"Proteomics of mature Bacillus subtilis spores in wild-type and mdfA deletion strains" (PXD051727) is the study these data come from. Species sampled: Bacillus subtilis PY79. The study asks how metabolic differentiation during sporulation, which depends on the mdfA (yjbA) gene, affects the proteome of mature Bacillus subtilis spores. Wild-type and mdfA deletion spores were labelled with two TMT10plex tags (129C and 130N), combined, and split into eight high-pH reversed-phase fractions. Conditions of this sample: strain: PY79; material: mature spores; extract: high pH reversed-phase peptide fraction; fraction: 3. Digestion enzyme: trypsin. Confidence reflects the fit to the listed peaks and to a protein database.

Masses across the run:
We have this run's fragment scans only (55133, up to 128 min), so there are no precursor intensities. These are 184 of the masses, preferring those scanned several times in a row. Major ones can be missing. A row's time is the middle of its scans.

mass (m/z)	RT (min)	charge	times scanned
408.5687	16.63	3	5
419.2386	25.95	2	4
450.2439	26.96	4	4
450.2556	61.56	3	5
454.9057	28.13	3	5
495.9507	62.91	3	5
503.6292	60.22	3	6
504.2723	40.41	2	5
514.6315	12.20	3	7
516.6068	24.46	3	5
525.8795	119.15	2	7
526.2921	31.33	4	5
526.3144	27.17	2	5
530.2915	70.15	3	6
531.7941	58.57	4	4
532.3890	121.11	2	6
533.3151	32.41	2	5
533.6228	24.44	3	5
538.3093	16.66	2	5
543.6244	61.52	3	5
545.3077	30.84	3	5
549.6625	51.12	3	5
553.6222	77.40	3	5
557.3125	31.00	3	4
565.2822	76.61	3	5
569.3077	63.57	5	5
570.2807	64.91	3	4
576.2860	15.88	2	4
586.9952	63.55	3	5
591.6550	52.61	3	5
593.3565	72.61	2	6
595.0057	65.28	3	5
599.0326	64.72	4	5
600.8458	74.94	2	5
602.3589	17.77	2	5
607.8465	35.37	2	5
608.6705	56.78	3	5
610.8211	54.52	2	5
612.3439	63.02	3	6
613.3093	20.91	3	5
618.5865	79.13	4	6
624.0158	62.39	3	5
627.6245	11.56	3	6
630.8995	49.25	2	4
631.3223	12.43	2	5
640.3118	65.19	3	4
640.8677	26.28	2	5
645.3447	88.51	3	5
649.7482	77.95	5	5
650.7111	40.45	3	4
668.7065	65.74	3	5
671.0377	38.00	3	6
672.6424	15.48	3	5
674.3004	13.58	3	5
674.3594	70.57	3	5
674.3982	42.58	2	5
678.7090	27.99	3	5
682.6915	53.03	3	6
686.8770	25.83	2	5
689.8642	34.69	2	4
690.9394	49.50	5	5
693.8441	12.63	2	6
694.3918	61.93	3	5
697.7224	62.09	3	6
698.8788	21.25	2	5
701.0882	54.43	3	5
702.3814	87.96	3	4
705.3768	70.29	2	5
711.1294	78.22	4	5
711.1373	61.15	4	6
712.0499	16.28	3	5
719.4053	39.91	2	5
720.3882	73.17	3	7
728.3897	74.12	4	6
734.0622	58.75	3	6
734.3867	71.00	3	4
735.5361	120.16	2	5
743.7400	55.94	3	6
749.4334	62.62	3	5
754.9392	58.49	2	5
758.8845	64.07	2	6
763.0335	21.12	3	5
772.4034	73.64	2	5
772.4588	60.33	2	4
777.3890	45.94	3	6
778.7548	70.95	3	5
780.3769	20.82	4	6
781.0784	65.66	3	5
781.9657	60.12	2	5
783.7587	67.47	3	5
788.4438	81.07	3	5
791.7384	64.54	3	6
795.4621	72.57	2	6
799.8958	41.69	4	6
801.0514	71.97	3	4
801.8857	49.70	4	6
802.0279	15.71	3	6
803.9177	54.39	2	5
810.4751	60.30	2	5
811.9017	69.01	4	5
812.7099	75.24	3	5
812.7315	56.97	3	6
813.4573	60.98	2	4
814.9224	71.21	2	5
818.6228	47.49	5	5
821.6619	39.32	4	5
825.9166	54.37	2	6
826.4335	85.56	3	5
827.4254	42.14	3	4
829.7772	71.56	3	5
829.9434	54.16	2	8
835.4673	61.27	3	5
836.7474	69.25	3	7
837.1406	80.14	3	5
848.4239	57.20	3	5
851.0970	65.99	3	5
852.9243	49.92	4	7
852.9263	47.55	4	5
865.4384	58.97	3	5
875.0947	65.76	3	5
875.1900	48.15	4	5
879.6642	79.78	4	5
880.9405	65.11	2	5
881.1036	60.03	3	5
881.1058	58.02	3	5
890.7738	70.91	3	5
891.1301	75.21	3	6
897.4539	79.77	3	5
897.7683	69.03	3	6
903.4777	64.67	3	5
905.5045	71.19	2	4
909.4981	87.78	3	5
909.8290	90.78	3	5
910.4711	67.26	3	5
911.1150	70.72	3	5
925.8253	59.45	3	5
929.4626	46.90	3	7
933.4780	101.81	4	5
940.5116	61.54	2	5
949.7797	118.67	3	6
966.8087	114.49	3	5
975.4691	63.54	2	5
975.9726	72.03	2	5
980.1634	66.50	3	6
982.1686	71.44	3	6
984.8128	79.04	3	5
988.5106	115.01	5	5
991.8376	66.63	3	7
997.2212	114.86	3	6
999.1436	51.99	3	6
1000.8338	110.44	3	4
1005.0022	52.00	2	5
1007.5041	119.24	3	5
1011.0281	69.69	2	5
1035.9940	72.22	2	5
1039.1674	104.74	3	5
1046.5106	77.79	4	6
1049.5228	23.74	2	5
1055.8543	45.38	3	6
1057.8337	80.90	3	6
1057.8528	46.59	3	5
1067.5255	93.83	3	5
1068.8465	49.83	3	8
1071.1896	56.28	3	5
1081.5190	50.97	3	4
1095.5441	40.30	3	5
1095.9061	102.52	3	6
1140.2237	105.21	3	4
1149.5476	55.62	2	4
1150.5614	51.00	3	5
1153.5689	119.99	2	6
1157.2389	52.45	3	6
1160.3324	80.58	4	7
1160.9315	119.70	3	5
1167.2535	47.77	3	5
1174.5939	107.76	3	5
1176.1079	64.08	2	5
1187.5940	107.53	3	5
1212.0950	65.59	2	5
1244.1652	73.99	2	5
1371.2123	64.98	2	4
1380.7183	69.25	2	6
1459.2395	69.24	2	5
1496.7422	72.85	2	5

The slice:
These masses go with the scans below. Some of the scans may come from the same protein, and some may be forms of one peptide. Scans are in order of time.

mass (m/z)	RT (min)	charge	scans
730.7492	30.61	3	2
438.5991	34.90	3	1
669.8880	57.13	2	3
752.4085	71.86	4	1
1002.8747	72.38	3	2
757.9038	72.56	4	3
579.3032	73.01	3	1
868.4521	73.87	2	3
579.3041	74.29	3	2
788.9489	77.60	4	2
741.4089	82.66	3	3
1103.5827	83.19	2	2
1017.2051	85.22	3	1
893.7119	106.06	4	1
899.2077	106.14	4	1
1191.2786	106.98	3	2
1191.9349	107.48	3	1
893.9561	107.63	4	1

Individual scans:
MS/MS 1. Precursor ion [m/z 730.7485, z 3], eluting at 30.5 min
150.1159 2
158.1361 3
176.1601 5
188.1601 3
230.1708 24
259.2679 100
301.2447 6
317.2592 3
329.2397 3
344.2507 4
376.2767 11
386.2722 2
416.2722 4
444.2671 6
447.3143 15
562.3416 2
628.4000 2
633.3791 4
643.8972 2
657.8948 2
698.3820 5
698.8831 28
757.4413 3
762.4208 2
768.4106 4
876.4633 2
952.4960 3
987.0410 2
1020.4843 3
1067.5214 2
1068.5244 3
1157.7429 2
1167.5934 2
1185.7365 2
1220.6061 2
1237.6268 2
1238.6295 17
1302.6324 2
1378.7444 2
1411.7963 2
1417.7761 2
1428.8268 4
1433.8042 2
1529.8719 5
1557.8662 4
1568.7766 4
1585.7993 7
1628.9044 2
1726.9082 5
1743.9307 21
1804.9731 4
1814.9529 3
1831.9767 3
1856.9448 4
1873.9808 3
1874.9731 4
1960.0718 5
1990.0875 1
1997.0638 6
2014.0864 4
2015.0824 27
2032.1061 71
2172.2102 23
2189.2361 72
Fragment matches: y1 at 376.2767; y2 at 447.3143; y3 at 562.3416; y4 at 633.3791; y5 at 762.4208; y6 at 876.4633; y9 at 1433.8042; y12 at 1804.9731; b1 at 386.2722; b3 at 628.4000; b4 at 757.4413; b6 at 1185.7365; b7²⁺ at 657.8948; b8 at 1428.8268; b9 at 1557.8662; b10 at 1628.9044; b11 at 1743.9307; b8-NH3 at 1411.7963; b11-NH3 at 1726.9082; a6 at 1157.7429; a9 at 1529.8719; tag ion at 230.1708
Rank 1: [TMT6plex]-RLEEAK[TMT6plex]ENEADAK[TMT6plex]
How sure: very strong, 99%
Could also be: nothing close
Source protein: Trigger factor (tig, P80698)

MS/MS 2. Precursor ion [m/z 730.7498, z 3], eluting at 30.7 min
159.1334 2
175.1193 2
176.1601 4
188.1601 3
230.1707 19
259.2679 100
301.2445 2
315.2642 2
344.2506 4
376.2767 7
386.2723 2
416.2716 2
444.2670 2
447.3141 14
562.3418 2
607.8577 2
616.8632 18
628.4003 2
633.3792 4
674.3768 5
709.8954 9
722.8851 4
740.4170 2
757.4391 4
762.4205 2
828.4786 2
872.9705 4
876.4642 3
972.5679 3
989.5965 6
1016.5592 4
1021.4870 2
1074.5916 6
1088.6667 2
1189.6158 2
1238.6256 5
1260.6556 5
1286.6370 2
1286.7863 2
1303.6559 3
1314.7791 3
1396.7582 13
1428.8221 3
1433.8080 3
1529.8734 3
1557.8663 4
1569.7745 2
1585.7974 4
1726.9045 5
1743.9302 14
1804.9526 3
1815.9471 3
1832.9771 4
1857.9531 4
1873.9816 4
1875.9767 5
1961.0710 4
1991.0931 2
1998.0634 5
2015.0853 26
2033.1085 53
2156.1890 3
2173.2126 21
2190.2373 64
Same precursor as scan 1 and at about the same time. Recurring here: scan 1's b11, y1, y2, y3, y4, y5, y6 and y9.
Fragment matches: y1 at 376.2767; y2 at 447.3141; y3 at 562.3418; y4 at 633.3792; y5 at 762.4205; y6 at 876.4642; y9 at 1433.8080; b1 at 386.2723; b3 at 628.4003; b4 at 757.4391; b5 at 828.4786; b7 at 1314.7791; b8 at 1428.8221; b9 at 1557.8663; b11 at 1743.9302; b4-NH3 at 740.4170; b11-NH3 at 1726.9045; a7 at 1286.7863; a9 at 1529.8734; p at 2190.2373; tag ion at 230.1707
Rank 1: [TMT6plex]-RLEEAK[TMT6plex]ENEADAK[TMT6plex]
How sure: strong, 90%
Could also be: nothing close
Source protein: Trigger factor (tig, P80698)

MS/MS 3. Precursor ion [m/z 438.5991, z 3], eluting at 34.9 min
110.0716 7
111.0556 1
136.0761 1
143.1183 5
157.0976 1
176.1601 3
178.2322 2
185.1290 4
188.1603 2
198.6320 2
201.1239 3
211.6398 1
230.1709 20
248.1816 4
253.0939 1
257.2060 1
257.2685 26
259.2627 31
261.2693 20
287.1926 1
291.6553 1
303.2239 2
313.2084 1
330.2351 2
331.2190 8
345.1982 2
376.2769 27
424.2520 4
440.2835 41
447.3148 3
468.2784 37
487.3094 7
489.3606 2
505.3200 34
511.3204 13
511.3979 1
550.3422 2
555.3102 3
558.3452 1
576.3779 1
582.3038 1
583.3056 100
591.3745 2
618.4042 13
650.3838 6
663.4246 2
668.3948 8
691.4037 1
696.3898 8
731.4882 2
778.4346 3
Fragment matches: y1 at 376.2769; y2 at 505.3200; y3 at 618.4042; y4 at 731.4882; b1 at 331.2190; b2 at 468.2784; b3 at 583.3056; b4 at 696.3898; y2-H2O at 487.3094; a1 at 303.2239; a2 at 440.2835; a3 at 555.3102; a4 at 668.3948; internal-HD at 253.0939; imm(H) at 110.0716; tag ion at 230.1709
Rank 1: [TMT6plex]-THDLIEK[TMT6plex]
How sure: very strong, 99%
Could also be: nothing close
Source protein: L-Lysine--8-amino-7-oxononanoate transaminase (bioK, P53555)

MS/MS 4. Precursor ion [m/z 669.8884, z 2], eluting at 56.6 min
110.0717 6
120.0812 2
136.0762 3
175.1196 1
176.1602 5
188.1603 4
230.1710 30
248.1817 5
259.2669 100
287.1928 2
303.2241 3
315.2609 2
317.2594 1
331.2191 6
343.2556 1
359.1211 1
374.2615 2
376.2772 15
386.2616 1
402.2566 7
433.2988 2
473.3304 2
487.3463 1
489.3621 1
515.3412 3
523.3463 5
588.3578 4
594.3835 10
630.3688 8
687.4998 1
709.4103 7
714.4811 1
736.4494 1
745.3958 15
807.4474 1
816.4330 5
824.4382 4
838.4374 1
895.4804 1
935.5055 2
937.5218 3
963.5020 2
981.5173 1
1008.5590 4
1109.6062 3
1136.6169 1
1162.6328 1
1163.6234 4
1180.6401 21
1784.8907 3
Fragment matches: y1 at 376.2772; y2 at 523.3463; y3 at 594.3835; y4 at 709.4103; y5 at 824.4382; y6 at 937.5218; y7 at 1008.5590; b1 at 331.2191; b2 at 402.2566; b3 at 515.3412; b4 at 630.3688; b5 at 745.3958; b6 at 816.4330; b7 at 963.5020; a1 at 303.2241; a2 at 374.2615; a3 at 487.3463; a7 at 935.5055; imm(F) at 120.0812; tag ion at 230.1710
Rank 1: [TMT6plex]-TALDDAFK[TMT6plex]
How sure: very strong, 99%
Could also be: nothing close
Source protein: Trigger factor (tig, P80698)

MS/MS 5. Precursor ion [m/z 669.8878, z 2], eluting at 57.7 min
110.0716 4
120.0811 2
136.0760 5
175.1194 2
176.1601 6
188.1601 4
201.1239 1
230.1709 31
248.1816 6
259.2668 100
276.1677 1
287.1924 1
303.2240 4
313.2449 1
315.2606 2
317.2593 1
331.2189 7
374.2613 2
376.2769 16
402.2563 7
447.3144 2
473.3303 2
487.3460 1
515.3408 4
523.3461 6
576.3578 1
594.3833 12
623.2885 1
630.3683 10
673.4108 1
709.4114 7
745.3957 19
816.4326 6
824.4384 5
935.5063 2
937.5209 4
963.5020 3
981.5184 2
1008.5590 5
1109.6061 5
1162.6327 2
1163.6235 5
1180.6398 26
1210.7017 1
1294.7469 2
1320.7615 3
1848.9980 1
Same precursor as scan 4. The peaks in common include scan 4's b7, y1, y2, y3, y4, y5, y6 and y7.
Fragment matches: y1 at 376.2769; y2 at 523.3461; y3 at 594.3833; y4 at 709.4114; y5 at 824.4384; y6 at 937.5209; y7 at 1008.5590; b1 at 331.2189; b2 at 402.2563; b3 at 515.3408; b4 at 630.3683; b5 at 745.3957; b6 at 816.4326; b7 at 963.5020; a1 at 303.2240; a2 at 374.2613; a3 at 487.3460; a7 at 935.5063; imm(F) at 120.0811; tag ion at 230.1709
Rank 1: [TMT6plex]-TALDDAFK[TMT6plex]
How sure: very strong, 99%
Could also be: nothing close
Source protein: Trigger factor (tig, P80698)

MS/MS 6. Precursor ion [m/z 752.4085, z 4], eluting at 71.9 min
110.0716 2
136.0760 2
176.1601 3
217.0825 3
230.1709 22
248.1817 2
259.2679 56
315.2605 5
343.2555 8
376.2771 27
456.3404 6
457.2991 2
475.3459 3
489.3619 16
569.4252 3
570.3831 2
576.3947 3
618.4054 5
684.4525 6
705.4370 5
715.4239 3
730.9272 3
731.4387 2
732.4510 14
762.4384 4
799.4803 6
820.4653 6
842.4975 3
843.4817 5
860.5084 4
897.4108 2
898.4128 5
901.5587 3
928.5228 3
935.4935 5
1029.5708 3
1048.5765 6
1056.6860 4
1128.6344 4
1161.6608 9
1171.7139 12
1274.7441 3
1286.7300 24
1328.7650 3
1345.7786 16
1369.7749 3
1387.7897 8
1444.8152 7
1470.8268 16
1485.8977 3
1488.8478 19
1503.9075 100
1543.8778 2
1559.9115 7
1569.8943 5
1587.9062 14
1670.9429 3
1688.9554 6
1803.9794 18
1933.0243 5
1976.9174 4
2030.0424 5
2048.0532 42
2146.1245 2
Fragment matches: y1 at 376.2771; y2 at 489.3619; y3 at 618.4054; y4 at 732.4510; y5 at 860.5084; b3 at 457.2991; b4 at 570.3831; b6 at 1056.6860; b7 at 1171.7139; b8 at 1286.7300; b9 at 1387.7897; b10 at 1488.8478; b11 at 1587.9062; b12 at 1688.9554; b13 at 1803.9794; b14 at 1933.0243; b15 at 2048.0532; y4-NH3 at 715.4239; y5-H2O at 842.4975; y5-NH3 at 843.4817; b9-H2O at 1369.7749; b10-H2O at 1470.8268; b11-H2O at 1569.8943; b12-H2O at 1670.9429; b15-H2O at 2030.0424; a11 at 1559.9115; internal-DT at 217.0825; tag ion at 230.1709
Rank 1: [TMT6plex]-GLGIEK[TMT6plex]DDTTVTDEDVQNELK[TMT6plex]
How sure: very strong, 99%
Could also be: nothing close
Source protein: Trigger factor (tig, P80698)

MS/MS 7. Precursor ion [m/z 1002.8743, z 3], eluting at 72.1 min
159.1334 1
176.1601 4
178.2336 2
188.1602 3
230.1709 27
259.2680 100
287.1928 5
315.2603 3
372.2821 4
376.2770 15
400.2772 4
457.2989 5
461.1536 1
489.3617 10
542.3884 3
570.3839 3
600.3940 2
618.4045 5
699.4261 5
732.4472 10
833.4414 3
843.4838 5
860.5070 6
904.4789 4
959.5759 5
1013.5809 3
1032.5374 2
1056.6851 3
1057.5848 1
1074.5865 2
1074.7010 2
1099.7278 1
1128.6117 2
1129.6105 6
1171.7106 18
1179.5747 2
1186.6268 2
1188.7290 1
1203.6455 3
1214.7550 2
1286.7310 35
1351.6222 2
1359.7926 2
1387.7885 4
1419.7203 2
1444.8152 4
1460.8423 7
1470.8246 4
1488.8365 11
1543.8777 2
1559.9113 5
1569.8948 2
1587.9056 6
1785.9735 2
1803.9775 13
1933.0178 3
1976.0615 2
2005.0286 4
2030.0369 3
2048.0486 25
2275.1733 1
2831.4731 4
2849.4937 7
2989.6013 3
Same neutral mass as scan 6, in a different charge state and at about the same time. Recurring here: scan 6's b13, b14, b15, y1, y2, y3, y4 and y5.
Fragment matches: y1 at 376.2770; y2 at 489.3617; y3 at 618.4045; y4 at 732.4472; y5 at 860.5070; y6 at 959.5759; y8 at 1203.6455; y10 at 1419.7203; b1 at 287.1928; b2 at 400.2772; b3 at 457.2989; b4 at 570.3839; b5 at 699.4261; b6 at 1056.6851; b7 at 1171.7106; b8 at 1286.7310; b9 at 1387.7885; b10 at 1488.8365; b11 at 1587.9056; b13 at 1803.9775; b14 at 1933.0178; b15 at 2048.0486; b17 at 2275.1733; y3-H2O at 600.3940; y5-NH3 at 843.4838; y7-NH3 at 1057.5848; y8-NH3 at 1186.6268; b10-H2O at 1470.8246; b11-H2O at 1569.8948; b13-H2O at 1785.9735; b15-H2O at 2030.0369; a2 at 372.2821; a4 at 542.3884; a9 at 1359.7926; a10 at 1460.8423; a11 at 1559.9113; internal-TDED at 461.1536; tag ion at 230.1709
Rank 1: [TMT6plex]-GLGIEK[TMT6plex]DDTTVTDEDVQNELK[TMT6plex]
How sure: very strong, 99%
Could also be: nothing close
Source protein: Trigger factor (tig, P80698)

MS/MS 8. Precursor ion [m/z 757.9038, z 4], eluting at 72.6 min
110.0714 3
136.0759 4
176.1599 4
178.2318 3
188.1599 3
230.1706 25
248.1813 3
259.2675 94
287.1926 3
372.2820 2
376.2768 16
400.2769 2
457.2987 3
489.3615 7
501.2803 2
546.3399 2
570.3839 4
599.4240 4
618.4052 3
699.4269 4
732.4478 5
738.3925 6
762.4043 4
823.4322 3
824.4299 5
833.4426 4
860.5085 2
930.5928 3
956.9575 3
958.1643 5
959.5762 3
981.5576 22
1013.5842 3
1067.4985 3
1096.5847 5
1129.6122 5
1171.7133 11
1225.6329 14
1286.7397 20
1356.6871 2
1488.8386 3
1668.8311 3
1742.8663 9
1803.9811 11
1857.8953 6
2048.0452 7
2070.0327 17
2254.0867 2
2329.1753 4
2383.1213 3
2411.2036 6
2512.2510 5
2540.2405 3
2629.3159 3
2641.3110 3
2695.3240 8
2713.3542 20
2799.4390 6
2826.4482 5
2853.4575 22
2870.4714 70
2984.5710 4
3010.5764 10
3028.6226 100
Against scan 6, this peptide measures about 21.98 Da heavier. Shared peaks include that scan's b8, b10, b13, y1, y2, y3, y4 and y5. Shifted by that mass: scan 6's b15 to 2070.0327.
Fragment matches: y1 at 376.2768; y2 at 489.3615; y3 at 618.4052; y4 at 732.4478; y5 at 860.5085; y6 at 959.5762; y7 at 1096.5847; y8 at 1225.6329; y13 at 1742.8663; y14 at 1857.8953; y19 at 2629.3159; b1 at 287.1926; b2 at 400.2769; b3 at 457.2987; b4 at 570.3839; b5 at 699.4269; b7 at 1171.7133; b8 at 1286.7397; b10 at 1488.8386; b13 at 1803.9811; b15 at 2070.0327; b18 at 2411.2036; b19 at 2540.2405; a2 at 372.2820; a19 at 2512.2510; tag ion at 230.1706
Rank 1: [TMT6plex]-GLGIEK[TMT6plex]DDTTVTDEDVQNELK[TMT6plex] and a sodium ion in place of a proton (+21.982 Da), position not fixed by the fragments
How sure: strong, 90%
Could also be: nothing close
Source protein: Trigger factor (tig, P80698)

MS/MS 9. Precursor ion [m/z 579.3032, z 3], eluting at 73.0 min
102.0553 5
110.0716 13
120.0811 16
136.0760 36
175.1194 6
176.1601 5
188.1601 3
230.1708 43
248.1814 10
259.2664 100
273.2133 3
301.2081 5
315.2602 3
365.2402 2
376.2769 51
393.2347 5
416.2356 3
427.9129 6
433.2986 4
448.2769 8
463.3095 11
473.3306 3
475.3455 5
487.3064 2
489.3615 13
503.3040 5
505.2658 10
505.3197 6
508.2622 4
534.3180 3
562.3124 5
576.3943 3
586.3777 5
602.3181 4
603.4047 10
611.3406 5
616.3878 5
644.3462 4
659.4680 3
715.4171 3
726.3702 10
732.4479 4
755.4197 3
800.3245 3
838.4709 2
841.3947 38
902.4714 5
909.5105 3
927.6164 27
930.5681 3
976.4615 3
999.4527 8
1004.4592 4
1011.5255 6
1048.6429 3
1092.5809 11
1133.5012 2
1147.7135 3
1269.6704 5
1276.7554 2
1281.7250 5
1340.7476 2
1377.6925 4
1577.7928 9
Fragment matches: y1 at 376.2769; y2 at 489.3615; y3 at 603.4047; y4 at 732.4479; b1 at 301.2081; b2 at 448.2769; b3 at 611.3406; b4 at 726.3702; b5 at 841.3947; b6 at 1004.4592; b7 at 1133.5012; y3-NH3 at 586.3777; y4-NH3 at 715.4171; a1 at 273.2133; a6 at 976.4615; imm(E) at 102.0553; imm(F) at 120.0811; imm(Y) at 136.0760; tag ion at 230.1708
Rank 1: [TMT6plex]-AFYDDYENLK[TMT6plex]
How sure: very strong, 99%
Could also be: nothing close
Source protein: L-Lysine--8-amino-7-oxononanoate transaminase (bioK, P53555)

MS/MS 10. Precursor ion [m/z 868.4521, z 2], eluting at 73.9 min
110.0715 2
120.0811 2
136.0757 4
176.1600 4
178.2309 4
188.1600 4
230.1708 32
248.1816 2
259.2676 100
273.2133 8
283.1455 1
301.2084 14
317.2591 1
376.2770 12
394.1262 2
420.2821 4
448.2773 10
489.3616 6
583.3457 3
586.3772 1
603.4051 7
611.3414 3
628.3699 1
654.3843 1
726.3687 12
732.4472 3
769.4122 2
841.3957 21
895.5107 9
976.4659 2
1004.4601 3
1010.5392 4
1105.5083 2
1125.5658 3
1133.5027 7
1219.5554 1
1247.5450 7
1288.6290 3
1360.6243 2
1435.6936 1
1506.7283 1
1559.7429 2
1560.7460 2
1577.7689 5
Same neutral mass as scan 9, in a different charge state. Shared peaks include that scan's b4, b5, b6, b7, y1, y2, y3 and y4.
Fragment matches: y1 at 376.2770; y2 at 489.3616; y3 at 603.4051; y4 at 732.4472; y5 at 895.5107; y6 at 1010.5392; y7 at 1125.5658; y8 at 1288.6290; y9 at 1435.6936; b1 at 301.2084; b2 at 448.2773; b3 at 611.3414; b4 at 726.3687; b5 at 841.3957; b6 at 1004.4601; b7 at 1133.5027; b8 at 1247.5450; b9 at 1360.6243; y3-NH3 at 586.3772; a1 at 273.2133; a2 at 420.2821; a3 at 583.3457; a6 at 976.4659; a7 at 1105.5083; a8 at 1219.5554; internal-YDD at 394.1262; imm(F) at 120.0811; imm(Y) at 136.0757; tag ion at 230.1708
Rank 1: [TMT6plex]-AFYDDYENLK[TMT6plex]
How sure: very strong, 99%
Could also be: nothing close
Source protein: L-Lysine--8-amino-7-oxononanoate transaminase (bioK, P53555)

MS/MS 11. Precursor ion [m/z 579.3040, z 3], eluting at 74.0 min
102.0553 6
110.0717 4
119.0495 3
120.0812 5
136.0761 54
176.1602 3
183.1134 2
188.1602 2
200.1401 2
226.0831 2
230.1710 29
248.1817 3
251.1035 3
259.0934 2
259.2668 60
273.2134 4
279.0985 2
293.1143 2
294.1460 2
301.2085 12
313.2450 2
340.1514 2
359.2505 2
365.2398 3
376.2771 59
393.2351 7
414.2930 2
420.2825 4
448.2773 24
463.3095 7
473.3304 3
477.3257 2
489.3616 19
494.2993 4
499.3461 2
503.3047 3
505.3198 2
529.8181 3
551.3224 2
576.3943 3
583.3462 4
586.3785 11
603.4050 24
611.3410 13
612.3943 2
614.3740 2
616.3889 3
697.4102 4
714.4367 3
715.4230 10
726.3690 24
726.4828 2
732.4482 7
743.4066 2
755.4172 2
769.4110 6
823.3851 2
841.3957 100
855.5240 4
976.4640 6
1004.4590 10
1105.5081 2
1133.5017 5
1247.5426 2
The same neutral mass as scan 10, in a different charge state and at about the same time. The peaks in common include scan 10's b5, b6, b7, b8, y1, y2, y3 and y4.
Fragment matches: y1 at 376.2771; y2 at 489.3616; y3 at 603.4050; y4 at 732.4482; b1 at 301.2085; b2 at 448.2773; b3 at 611.3410; b4 at 726.3690; b5 at 841.3957; b6 at 1004.4590; b7 at 1133.5017; b8 at 1247.5426; y1-NH3 at 359.2505; y3-NH3 at 586.3785; y4-H2O at 714.4367; y4-NH3 at 715.4230; b5-H2O at 823.3851; a1 at 273.2134; a2 at 420.2825; a3 at 583.3462; a6 at 976.4640; a7 at 1105.5081; internal-YD-CO at 251.1035; internal-YD at 279.0985; internal-YE at 293.1143; imm(E) at 102.0553; imm(F) at 120.0812; imm(Y) at 136.0761; tag ion at 230.1710
Rank 1: [TMT6plex]-AFYDDYENLK[TMT6plex]
How sure: very strong, 99%
Could also be: nothing close
Source protein: L-Lysine--8-amino-7-oxononanoate transaminase (bioK, P53555)

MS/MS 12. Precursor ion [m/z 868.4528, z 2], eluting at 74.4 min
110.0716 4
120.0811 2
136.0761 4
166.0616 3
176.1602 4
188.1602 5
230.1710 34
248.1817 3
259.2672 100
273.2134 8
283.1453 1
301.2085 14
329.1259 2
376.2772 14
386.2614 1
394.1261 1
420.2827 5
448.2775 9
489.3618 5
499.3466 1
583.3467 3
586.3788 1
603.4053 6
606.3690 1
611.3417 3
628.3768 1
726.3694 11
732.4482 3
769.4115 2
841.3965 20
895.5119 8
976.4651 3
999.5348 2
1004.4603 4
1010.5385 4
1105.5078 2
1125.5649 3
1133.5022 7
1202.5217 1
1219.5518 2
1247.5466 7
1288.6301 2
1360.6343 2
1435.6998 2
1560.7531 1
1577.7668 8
The same neutral mass as scan 11, in a different charge state and at about the same time. Shared peaks include that scan's b5, b6, b7, b8, y1, y2, y3 and y4.
Fragment matches: y1 at 376.2772; y2 at 489.3618; y3 at 603.4053; y4 at 732.4482; y5 at 895.5119; y6 at 1010.5385; y7 at 1125.5649; y8 at 1288.6301; y9 at 1435.6998; b1 at 301.2085; b2 at 448.2775; b3 at 611.3417; b4 at 726.3694; b5 at 841.3965; b6 at 1004.4603; b7 at 1133.5022; b8 at 1247.5466; b9 at 1360.6343; y3-NH3 at 586.3788; a1 at 273.2134; a2 at 420.2827; a3 at 583.3467; a6 at 976.4651; a7 at 1105.5078; a8 at 1219.5518; internal-YDD at 394.1261; imm(F) at 120.0811; imm(Y) at 136.0761; tag ion at 230.1710
Rank 1: [TMT6plex]-AFYDDYENLK[TMT6plex]
How sure: very strong, 99%
Could also be: nothing close
Source protein: L-Lysine--8-amino-7-oxononanoate transaminase (bioK, P53555)

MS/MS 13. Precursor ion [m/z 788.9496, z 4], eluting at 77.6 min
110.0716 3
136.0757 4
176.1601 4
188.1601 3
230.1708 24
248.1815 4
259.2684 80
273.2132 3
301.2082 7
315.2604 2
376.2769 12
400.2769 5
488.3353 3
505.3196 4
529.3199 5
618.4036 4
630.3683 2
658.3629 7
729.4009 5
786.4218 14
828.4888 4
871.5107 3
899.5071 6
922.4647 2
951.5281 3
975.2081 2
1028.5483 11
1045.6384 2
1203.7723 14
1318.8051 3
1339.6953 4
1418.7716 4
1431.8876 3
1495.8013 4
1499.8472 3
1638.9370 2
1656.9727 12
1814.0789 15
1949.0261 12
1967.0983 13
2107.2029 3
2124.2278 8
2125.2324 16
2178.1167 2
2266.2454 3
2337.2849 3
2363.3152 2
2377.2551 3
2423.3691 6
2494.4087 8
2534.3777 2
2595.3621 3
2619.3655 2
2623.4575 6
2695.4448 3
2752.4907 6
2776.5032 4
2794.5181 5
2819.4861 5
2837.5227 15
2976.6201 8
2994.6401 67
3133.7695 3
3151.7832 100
Fragment matches: y1 at 376.2769; y2 at 505.3196; y3 at 618.4036; y4²⁺ at 488.3353; y6 at 1203.7723; y7 at 1318.8051; y8 at 1431.8876; y11 at 1814.0789; y14 at 2125.2324; y21³⁺ at 951.5281; b1 at 301.2082; b2 at 400.2769; b3 at 529.3199; b4 at 658.3629; b5 at 729.4009; b6 at 786.4218; b7 at 899.5071; b8 at 1028.5483; b11 at 1339.6953; b12 at 1495.8013; b18 at 2178.1167; a1 at 273.2132; a4 at 630.3683; a7 at 871.5107; tag ion at 230.1708
Rank 1: [TMT6plex]-AVEEAGIEPVDRPEIDVEK[TMT6plex]IEK[TMT6plex]
How sure: very strong, 99%
Could also be: nothing close
Source protein: Trigger factor (tig, P80698)

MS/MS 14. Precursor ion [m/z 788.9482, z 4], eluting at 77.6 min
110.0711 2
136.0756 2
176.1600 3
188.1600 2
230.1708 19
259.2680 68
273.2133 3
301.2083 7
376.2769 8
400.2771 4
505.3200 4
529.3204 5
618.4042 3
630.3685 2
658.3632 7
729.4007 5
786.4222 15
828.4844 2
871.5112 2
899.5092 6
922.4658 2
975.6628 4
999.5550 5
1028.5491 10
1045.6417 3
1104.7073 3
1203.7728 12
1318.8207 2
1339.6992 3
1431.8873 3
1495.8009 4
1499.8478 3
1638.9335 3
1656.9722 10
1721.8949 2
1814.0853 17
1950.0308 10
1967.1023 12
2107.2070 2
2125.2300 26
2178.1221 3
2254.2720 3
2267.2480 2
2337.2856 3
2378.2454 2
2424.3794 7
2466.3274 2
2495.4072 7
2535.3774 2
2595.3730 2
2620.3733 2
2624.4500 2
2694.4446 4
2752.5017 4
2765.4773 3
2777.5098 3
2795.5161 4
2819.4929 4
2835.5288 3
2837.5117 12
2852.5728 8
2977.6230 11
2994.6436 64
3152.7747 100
The same precursor as scan 13 and at about the same time. Recurring here: that scan's b18, y1, y2, y3, y6, y8, y11 and y14.
Fragment matches: y1 at 376.2769; y2 at 505.3200; y3 at 618.4042; y4 at 975.6628; y5 at 1104.7073; y6 at 1203.7728; y8 at 1431.8873; y11 at 1814.0853; y14 at 2125.2300; y15 at 2254.2720; y17 at 2424.3794; y18 at 2495.4072; y19 at 2624.4500; y21 at 2852.5728; b1 at 301.2083; b2 at 400.2771; b3 at 529.3204; b4 at 658.3632; b5 at 729.4007; b6 at 786.4222; b7 at 899.5092; b8 at 1028.5491; b11 at 1339.6992; b12 at 1495.8009; b14 at 1721.8949; b18 at 2178.1221; b19 at 2535.3774; b21 at 2777.5098; y14-H2O at 2107.2070; y21-NH3 at 2835.5288; a1 at 273.2133; a4 at 630.3685; a7 at 871.5112; p at 3152.7747; tag ion at 230.1708
Rank 1: [TMT6plex]-AVEEAGIEPVDRPEIDVEK[TMT6plex]IEK[TMT6plex]
How sure: very strong, 99%
Could also be: nothing close
Source protein: Trigger factor (tig, P80698)

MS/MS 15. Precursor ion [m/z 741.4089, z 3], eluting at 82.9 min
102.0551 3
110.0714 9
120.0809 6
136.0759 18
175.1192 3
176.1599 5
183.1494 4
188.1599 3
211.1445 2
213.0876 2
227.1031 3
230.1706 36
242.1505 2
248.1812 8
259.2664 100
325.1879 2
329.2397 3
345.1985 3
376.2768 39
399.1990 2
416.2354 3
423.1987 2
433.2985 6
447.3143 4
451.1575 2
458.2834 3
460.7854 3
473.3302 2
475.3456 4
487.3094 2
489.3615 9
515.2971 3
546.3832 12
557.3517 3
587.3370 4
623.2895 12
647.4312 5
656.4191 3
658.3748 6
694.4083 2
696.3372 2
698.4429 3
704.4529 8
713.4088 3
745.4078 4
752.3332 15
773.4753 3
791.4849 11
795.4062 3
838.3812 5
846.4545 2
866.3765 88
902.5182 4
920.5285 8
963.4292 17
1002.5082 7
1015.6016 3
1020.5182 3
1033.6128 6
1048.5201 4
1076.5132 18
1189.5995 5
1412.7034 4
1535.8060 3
Fragment matches: y1 at 376.2768; y2 at 489.3615; y3 at 546.3832; y4 at 647.4312; y5 at 704.4529; y6 at 791.4849; y7 at 920.5285; y8 at 1033.6128; b1 at 345.1985; b3 at 623.2895; b4 at 752.3332; b5 at 866.3765; b6 at 963.4292; b7 at 1076.5132; b8 at 1189.5995; y6-H2O at 773.4753; y7-H2O at 902.5182; y8-H2O at 1015.6016; a5 at 838.3812; a7 at 1048.5201; internal-PL-CO at 183.1494; internal-PL at 211.1445; internal-NPL at 325.1879; imm(E) at 102.0551; imm(Y) at 136.0759; tag ion at 230.1706
Rank 1: [TMT6plex]-DYDENPLIIESGTGIK[TMT6plex]
How sure: strong, 90%
Could also be: nothing close
Source protein: L-Lysine--8-amino-7-oxononanoate transaminase (bioK, P53555)

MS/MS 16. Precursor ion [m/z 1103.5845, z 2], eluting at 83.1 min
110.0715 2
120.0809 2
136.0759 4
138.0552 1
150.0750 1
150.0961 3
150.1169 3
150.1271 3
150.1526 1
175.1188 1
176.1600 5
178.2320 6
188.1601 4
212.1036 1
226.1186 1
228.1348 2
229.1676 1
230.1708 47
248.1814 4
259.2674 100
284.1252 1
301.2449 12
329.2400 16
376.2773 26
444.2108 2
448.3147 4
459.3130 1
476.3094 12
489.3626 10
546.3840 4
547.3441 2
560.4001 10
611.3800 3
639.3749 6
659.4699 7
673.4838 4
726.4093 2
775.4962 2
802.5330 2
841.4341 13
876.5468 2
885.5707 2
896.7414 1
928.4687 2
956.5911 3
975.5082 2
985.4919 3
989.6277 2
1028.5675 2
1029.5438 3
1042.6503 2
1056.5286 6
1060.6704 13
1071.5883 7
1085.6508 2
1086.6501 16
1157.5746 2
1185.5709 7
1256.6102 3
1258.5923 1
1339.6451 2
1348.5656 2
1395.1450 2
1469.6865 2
Fragment matches: y1 at 376.2773; y2 at 489.3626; y3 at 560.4001; y4 at 673.4838; y5 at 802.5330; b1 at 329.2400; b2 at 476.3094; b3 at 639.3749; b4 at 726.4093; b5 at 841.4341; b6 at 928.4687; b7 at 985.4919; b8 at 1056.5286; b9 at 1185.5709; b10 at 1256.6102; y6-CH4SO at 885.5707; y8-CH4SO at 1085.6508; b11-CH4SO at 1339.6451; a1 at 301.2449; a2 at 448.3147; a3 at 611.3800; a9 at 1157.5746; imm(F) at 120.0809; imm(Y) at 136.0759; tag ion at 230.1708; y8-CH4SO iso1 at 1086.6501
Rank 1: [TMT6plex]-VFYSDSGAEAM[Oxidation]EIALK[TMT6plex] selected as M+1
How sure: very strong, 99%
Could also be: nothing close
Source protein: L-Lysine--8-amino-7-oxononanoate transaminase (bioK, P53555)

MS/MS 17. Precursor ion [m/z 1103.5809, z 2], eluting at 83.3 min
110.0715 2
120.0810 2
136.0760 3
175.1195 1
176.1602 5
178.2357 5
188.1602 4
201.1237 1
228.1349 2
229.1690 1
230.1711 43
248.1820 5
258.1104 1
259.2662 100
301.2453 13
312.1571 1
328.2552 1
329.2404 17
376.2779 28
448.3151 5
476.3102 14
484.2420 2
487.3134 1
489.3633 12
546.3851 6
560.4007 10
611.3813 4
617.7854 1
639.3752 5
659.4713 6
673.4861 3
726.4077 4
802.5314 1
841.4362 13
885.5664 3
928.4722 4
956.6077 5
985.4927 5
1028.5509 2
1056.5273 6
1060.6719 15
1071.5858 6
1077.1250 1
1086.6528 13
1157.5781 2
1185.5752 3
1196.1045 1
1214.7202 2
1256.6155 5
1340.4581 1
Fragment matches: y1 at 376.2779; y2 at 489.3633; y3 at 560.4007; y4 at 673.4861; y5 at 802.5314; b1 at 329.2404; b2 at 476.3102; b3 at 639.3752; b4 at 726.4077; b5 at 841.4362; b6 at 928.4722; b7 at 985.4927; b8 at 1056.5273; b9 at 1185.5752; b10 at 1256.6155; y6-CH4SO at 885.5664; y7-CH4SO at 956.6077; a1 at 301.2453; a2 at 448.3151; a3 at 611.3813; a9 at 1157.5781; internal-GAE at 258.1104; imm(F) at 120.0810; imm(Y) at 136.0760; tag ion at 230.1711
Rank 1: [TMT6plex]-VFYSDSGAEAM[Oxidation]EIALK[TMT6plex] selected as M+1
How sure: very strong, 99%
Could also be: nothing close
Source protein: L-Lysine--8-amino-7-oxononanoate transaminase (bioK, P53555)

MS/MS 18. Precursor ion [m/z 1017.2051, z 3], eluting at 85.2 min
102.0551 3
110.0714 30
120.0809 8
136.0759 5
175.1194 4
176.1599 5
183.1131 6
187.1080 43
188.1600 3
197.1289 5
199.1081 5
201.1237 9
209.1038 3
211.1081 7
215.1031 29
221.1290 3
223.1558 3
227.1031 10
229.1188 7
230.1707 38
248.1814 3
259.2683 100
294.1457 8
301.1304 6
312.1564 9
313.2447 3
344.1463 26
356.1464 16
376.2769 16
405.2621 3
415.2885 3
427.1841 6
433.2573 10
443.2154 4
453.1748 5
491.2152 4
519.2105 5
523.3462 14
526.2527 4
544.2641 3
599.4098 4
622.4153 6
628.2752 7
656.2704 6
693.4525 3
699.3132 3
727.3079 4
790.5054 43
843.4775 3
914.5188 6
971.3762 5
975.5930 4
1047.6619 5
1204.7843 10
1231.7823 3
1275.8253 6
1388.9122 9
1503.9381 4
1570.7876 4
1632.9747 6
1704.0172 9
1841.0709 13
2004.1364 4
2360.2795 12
Fragment matches: y1 at 376.2769; y2 at 523.3462; y3 at 622.4153; y4 at 693.4525; y5 at 790.5054; y7 at 1204.7843; y8 at 1275.8253; y9 at 1388.9122; y10 at 1503.9381; y11 at 1632.9747; y12 at 1704.0172; y13 at 1841.0709; y14 at 2004.1364; b2 at 215.1031; b3 at 344.1463; b4 at 443.2154; b5 at 544.2641; b5-H2O at 526.2527; a2 at 187.1080; internal-VT-H2O at 183.1131; internal-PE-CO at 199.1081; internal-VT at 201.1237; internal-HA at 209.1038; internal-VE-H2O at 211.1081; internal-PE at 227.1031; internal-VE at 229.1188; internal-YH at 301.1304; internal-PEE at 356.1464; internal-GK[TMT6plex] at 415.2885; internal-HAED at 453.1748; internal-PEEY at 519.2105; internal-LAGK[TMT6plex] at 599.4098; internal-PEEYH at 656.2704; internal-PEEYHA at 727.3079; imm(E) at 102.0551; imm(H) at 110.0714; imm(F) at 120.0809; imm(Y) at 136.0759; tag ion at 230.1707
Rank 1: DVEVTFPEEYHAEDLAGK[TMT6plex]PAVFK[TMT6plex]
How sure: very strong, 99%
Could also be: nothing close
Source protein: Trigger factor (tig, P80698)

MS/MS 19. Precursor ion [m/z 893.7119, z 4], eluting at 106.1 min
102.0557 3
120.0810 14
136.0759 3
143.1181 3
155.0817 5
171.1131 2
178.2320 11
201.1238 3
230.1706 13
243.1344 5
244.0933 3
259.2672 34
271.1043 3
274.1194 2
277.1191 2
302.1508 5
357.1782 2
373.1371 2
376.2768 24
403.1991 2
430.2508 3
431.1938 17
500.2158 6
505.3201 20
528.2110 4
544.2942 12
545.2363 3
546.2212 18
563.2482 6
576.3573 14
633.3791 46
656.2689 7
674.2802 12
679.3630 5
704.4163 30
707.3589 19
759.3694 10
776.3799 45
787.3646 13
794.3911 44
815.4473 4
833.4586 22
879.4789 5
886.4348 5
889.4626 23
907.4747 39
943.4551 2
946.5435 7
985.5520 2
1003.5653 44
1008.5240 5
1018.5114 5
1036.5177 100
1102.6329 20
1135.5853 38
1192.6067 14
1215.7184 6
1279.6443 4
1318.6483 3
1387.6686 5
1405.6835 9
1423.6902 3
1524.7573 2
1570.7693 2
Fragment matches: y1 at 376.2768; y2 at 505.3201; y3 at 576.3573; y4 at 633.3791; y5 at 704.4163; y6 at 833.4586; y7 at 946.5435; y8 at 1003.5653; y9 at 1102.6329; y10 at 1215.7184; b2 at 430.2508; b3 at 544.2942; b4 at 707.3589; b5 at 794.3911; b6 at 907.4747; b7 at 1036.5177; b8 at 1135.5853; b9 at 1192.6067; b10 at 1279.6443; b12 at 1423.6902; b13 at 1570.7693; y6-H2O at 815.4473; y8-H2O at 985.5520; b5-H2O at 776.3799; b7-H2O at 1018.5114; b11-H2O at 1318.6483; b12-H2O at 1405.6835; a4 at 679.3630; a6 at 879.4789; a7 at 1008.5240; p-NH3⁴⁺ at 889.4626; internal-GL-CO at 143.1181; internal-PG at 155.0817; internal-GL at 171.1131; internal-SL at 201.1238; internal-LE at 243.1344; internal-EN at 244.0933; internal-FE at 277.1191; internal-PGF at 302.1508; internal-DQL at 357.1782; internal-EDQ at 373.1371; internal-PGFE at 431.1938; internal-PGFED at 546.2212; internal-PGFEDQ at 674.2802; imm(E) at 102.0557; imm(F) at 120.0810; imm(Y) at 136.0759; tag ion at 230.1706
Rank 1: [TMT6plex]-AENYSLEVGSGSFIPGFEDQLVGLEAGAEK[TMT6plex]
How sure: very strong, 99%
Could also be: nothing close
Source protein: Trigger factor (tig, P80698)

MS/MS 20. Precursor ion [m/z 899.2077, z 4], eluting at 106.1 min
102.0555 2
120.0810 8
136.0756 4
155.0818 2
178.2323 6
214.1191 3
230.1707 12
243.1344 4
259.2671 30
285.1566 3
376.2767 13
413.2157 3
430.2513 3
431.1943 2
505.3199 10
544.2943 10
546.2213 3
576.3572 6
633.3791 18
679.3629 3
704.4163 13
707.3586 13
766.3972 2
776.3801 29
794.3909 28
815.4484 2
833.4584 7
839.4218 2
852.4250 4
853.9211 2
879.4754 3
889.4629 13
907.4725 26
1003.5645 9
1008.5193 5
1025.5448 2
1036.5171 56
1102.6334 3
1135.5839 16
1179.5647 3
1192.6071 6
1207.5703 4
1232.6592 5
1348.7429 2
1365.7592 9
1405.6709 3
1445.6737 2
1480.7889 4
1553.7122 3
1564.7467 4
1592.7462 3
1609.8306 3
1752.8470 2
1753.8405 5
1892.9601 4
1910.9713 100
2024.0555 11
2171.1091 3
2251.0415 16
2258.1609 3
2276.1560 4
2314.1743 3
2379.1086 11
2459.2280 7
Compared with scan 19, this peptide measures about 21.98 Da heavier. Shared peaks include that scan's y1, y2, y3, y4, y5, y6, y8 and y9.
Fragment matches: y1 at 376.2767; y2 at 505.3199; y3 at 576.3572; y4 at 633.3791; y5 at 704.4163; y6 at 833.4584; y8 at 1003.5645; y9 at 1102.6334; y12 at 1480.7889; y13 at 1609.8306; y16 at 1910.9713; y17 at 2024.0555; y18 at 2171.1091; y19 at 2258.1609; y22 at 2459.2280; b2 at 430.2513; b3 at 544.2943; b4 at 707.3586; b5 at 794.3909; b6 at 907.4725; b7 at 1036.5171; b8 at 1135.5839; b9 at 1192.6071; b19 at 2251.0415; b20 at 2379.1086; y6-H2O at 815.4484; y16-H2O at 1892.9601; b5-H2O at 776.3801; b6-H2O at 889.4629; b12-H2O at 1405.6709; a4 at 679.3629; a5 at 766.3972; a6 at 879.4754; a7 at 1008.5193; internal-PG at 155.0818; internal-LE at 243.1344; internal-PGFE at 431.1943; imm(E) at 102.0555; imm(F) at 120.0810; imm(Y) at 136.0756; tag ion at 230.1707
Rank 1: [TMT6plex]-AENYSLEVGSGSFIPGFEDQLVGLEAGAEK[TMT6plex], carrying a sodium ion in place of a proton (+21.982 Da) at an undetermined site
How sure: strong, 90%
Could also be: nothing close
Source protein: Trigger factor (tig, P80698)

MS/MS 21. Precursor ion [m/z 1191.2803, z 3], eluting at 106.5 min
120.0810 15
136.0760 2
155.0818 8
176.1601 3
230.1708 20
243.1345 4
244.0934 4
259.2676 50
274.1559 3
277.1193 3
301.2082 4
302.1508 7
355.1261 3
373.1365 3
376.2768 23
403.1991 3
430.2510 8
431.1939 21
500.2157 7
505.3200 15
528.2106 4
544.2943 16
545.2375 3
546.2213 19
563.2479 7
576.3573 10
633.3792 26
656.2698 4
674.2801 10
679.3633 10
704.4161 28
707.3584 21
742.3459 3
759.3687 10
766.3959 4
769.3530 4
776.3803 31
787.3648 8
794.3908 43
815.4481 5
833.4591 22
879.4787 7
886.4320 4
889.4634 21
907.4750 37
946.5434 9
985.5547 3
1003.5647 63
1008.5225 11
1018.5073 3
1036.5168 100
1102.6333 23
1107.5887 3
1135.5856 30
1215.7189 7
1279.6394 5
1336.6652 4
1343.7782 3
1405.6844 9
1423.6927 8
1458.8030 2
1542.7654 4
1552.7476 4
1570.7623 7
Same neutral mass as scan 19, at another charge and at about the same time. Recurring here: scan 19's y3, y4, y5, y6, y7, y8, y9 and y10.
Fragment matches: y1 at 376.2768; y2 at 505.3200; y3 at 576.3573; y4 at 633.3792; y5 at 704.4161; y6 at 833.4591; y7 at 946.5434; y8 at 1003.5647; y9 at 1102.6333; y10 at 1215.7189; y11 at 1343.7782; y12 at 1458.8030; b1 at 301.2082; b2 at 430.2510; b3 at 544.2943; b4 at 707.3584; b5 at 794.3908; b6 at 907.4750; b7 at 1036.5168; b8 at 1135.5856; b10 at 1279.6394; b11 at 1336.6652; b12 at 1423.6927; b13 at 1570.7623; y6-H2O at 815.4481; y8-H2O at 985.5547; b5-H2O at 776.3803; b6-H2O at 889.4634; b7-H2O at 1018.5073; b12-H2O at 1405.6844; b13-H2O at 1552.7476; a4 at 679.3633; a5 at 766.3959; a6 at 879.4787; a7 at 1008.5225; a8 at 1107.5887; a13 at 1542.7654; internal-PG at 155.0818; internal-LE at 243.1345; internal-EN at 244.0934; internal-FE at 277.1193; internal-PGF at 302.1508; internal-EDQ-H2O at 355.1261; internal-EDQ at 373.1365; internal-PGFE at 431.1939; internal-PGFED at 546.2213; internal-PGFEDQ at 674.2801; imm(F) at 120.0810; imm(Y) at 136.0760; tag ion at 230.1708
Rank 1: [TMT6plex]-AENYSLEVGSGSFIPGFEDQLVGLEAGAEK[TMT6plex]
How sure: very strong, 99%
Could also be: nothing close
Source protein: Trigger factor (tig, P80698)

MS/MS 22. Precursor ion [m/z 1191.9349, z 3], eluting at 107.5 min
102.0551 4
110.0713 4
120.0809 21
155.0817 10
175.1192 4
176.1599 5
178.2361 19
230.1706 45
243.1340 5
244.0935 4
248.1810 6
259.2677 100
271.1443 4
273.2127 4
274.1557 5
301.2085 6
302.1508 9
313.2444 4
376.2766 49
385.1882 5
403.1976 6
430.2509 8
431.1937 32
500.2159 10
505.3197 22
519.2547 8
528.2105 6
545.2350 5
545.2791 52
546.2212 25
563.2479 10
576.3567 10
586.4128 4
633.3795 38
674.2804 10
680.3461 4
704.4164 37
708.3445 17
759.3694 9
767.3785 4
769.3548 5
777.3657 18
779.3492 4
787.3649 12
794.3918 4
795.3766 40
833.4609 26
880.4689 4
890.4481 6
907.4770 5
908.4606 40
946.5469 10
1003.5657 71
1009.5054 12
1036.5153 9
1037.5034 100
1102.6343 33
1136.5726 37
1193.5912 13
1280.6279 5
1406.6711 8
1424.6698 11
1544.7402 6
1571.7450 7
Fragment matches: y1 at 376.2766; y2 at 505.3197; y3 at 576.3567; y4 at 633.3795; y5 at 704.4164; y6 at 833.4609; y7 at 946.5469; y8 at 1003.5657; y9 at 1102.6343; b1 at 301.2085; b2 at 430.2509; b3 at 545.2791; b4 at 708.3445; b5 at 795.3766; b6 at 908.4606; b7 at 1037.5034; b8 at 1136.5726; b9 at 1193.5912; b10 at 1280.6279; b12 at 1424.6698; b13 at 1571.7450; b5-H2O at 777.3657; b6-H2O at 890.4481; b12-H2O at 1406.6711; a1 at 273.2127; a4 at 680.3461; a5 at 767.3785; a6 at 880.4689; a7 at 1009.5054; internal-PG at 155.0817; internal-LE at 243.1340; internal-DQ at 244.0935; internal-PGF at 302.1508; internal-PGFE at 431.1937; internal-PGFED at 546.2212; internal-PGFEDQ at 674.2804; imm(E) at 102.0551; imm(F) at 120.0809; tag ion at 230.1706
Rank 1: [TMT6plex]-AEN[Deamidated]YSLEVGSGSFIPGFEDQLVGLEAGAEK[TMT6plex] selected as M+1
How sure: weak, 55%
Could also be: [TMT6plex]-AEN[Deamidated]YSLEVGSGSFIPGFEDQ[Deamidated]LVGLEAGAEK[TMT6plex] [very weak, 35%]
Source protein: Trigger factor (tig, P80698)

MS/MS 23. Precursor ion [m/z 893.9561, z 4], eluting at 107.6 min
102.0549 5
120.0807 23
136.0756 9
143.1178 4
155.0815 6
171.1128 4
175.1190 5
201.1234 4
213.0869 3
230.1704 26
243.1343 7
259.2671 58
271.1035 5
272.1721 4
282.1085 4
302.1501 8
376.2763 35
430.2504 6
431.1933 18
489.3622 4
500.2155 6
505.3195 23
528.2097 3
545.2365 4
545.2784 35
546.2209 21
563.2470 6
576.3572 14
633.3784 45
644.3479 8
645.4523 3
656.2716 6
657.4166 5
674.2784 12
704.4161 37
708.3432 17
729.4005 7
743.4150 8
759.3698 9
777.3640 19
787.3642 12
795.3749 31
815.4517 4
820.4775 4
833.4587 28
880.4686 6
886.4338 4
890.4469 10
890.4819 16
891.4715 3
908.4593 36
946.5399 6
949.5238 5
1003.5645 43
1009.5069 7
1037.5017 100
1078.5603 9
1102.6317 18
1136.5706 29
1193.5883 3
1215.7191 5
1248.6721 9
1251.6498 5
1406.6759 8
Against scan 21, the neutral mass is about 0.98 Da heavier. Recurring here: scan 21's y3, y4, y5, y6, y7, y8, y9 and y10. Moved by the same mass: that scan's b3 to 545.2784, b4 to 708.3432, b5 to 795.3749, b6 to 908.4593, b7 to 1037.5017.
Fragment matches: y1 at 376.2763; y2 at 505.3195; y3 at 576.3572; y4 at 633.3784; y5 at 704.4161; y6 at 833.4587; y7 at 946.5399; y8 at 1003.5645; y9 at 1102.6317; y10 at 1215.7191; b2 at 430.2504; b3 at 545.2784; b4 at 708.3432; b5 at 795.3749; b6 at 908.4593; b7 at 1037.5017; b8 at 1136.5706; b9 at 1193.5883; y6-H2O at 815.4517; b5-H2O at 777.3640; b6-H2O at 890.4469; b12-H2O at 1406.6759; a6 at 880.4686; a7 at 1009.5069; internal-GL-CO at 143.1178; internal-PG at 155.0815; internal-GL at 171.1128; internal-SL at 201.1234; internal-LE at 243.1343; internal-PGF at 302.1501; internal-PGFE at 431.1933; internal-PGFED at 546.2209; internal-PGFEDQ at 674.2784; imm(E) at 102.0549; imm(F) at 120.0807; imm(Y) at 136.0756; tag ion at 230.1704
Rank 1: [TMT6plex]-AEN[Deamidated]YSLEVGSGSFIPGFEDQLVGLEAGAEK[TMT6plex]
How sure: very strong, 99%
Could also be: nothing close
Source protein: Trigger factor (tig, P80698)

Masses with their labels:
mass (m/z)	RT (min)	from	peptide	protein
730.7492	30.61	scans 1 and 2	[TMT6plex]-RLEEAK[TMT6plex]ENEADAK[TMT6plex]	tig
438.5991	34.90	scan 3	[TMT6plex]-THDLIEK[TMT6plex]	bioK
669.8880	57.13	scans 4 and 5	[TMT6plex]-TALDDAFK[TMT6plex]	tig
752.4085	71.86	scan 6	[TMT6plex]-GLGIEK[TMT6plex]DDTTVTDEDVQNELK[TMT6plex]	tig
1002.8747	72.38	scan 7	[TMT6plex]-GLGIEK[TMT6plex]DDTTVTDEDVQNELK[TMT6plex]	tig
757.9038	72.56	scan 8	[TMT6plex]-GLGIEK[TMT6plex]DDTTVTDEDVQNELK[TMT6plex] plus a sodium ion in place of a proton (+21.982 Da), site not determined	tig
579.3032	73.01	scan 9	[TMT6plex]-AFYDDYENLK[TMT6plex]	bioK
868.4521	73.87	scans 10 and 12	[TMT6plex]-AFYDDYENLK[TMT6plex]	bioK
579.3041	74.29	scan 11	[TMT6plex]-AFYDDYENLK[TMT6plex]	bioK
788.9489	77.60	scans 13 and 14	[TMT6plex]-AVEEAGIEPVDRPEIDVEK[TMT6plex]IEK[TMT6plex]	tig
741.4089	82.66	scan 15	[TMT6plex]-DYDENPLIIESGTGIK[TMT6plex]	bioK
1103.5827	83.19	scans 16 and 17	[TMT6plex]-VFYSDSGAEAM[Oxidation]EIALK[TMT6plex] selected as M+1	bioK
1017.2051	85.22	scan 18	DVEVTFPEEYHAEDLAGK[TMT6plex]PAVFK[TMT6plex]	tig
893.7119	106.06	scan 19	[TMT6plex]-AENYSLEVGSGSFIPGFEDQLVGLEAGAEK[TMT6plex]	tig
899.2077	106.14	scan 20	[TMT6plex]-AENYSLEVGSGSFIPGFEDQLVGLEAGAEK[TMT6plex] plus a sodium ion in place of a proton (+21.982 Da), site not determined	tig
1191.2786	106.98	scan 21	[TMT6plex]-AENYSLEVGSGSFIPGFEDQLVGLEAGAEK[TMT6plex]	tig
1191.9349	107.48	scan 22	[TMT6plex]-AEN[Deamidated]YSLEVGSGSFIPGFEDQLVGLEAGAEK[TMT6plex] selected as M+1 (uncertain)	tig
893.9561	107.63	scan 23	[TMT6plex]-AEN[Deamidated]YSLEVGSGSFIPGFEDQLVGLEAGAEK[TMT6plex]	tig

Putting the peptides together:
- Scans 1, 2, 4, 5, 6, 7, 8, 13, 14, 18, 19, 20, 21, 22 and 23: 6 peptides of Trigger factor (tig, P80698). These scans cover residues 26-33, 79-100, 123-143, 184-236 and 275-287 of its 424 residues.
- Scans 3, 9, 10, 11, 12, 15, 16 and 17: 4 peptides of L-Lysine--8-amino-7-oxononanoate transaminase (bioK, P53555). These scans cover residues 2-8, 22-37, 107-122 and 301-310 of its 448 residues.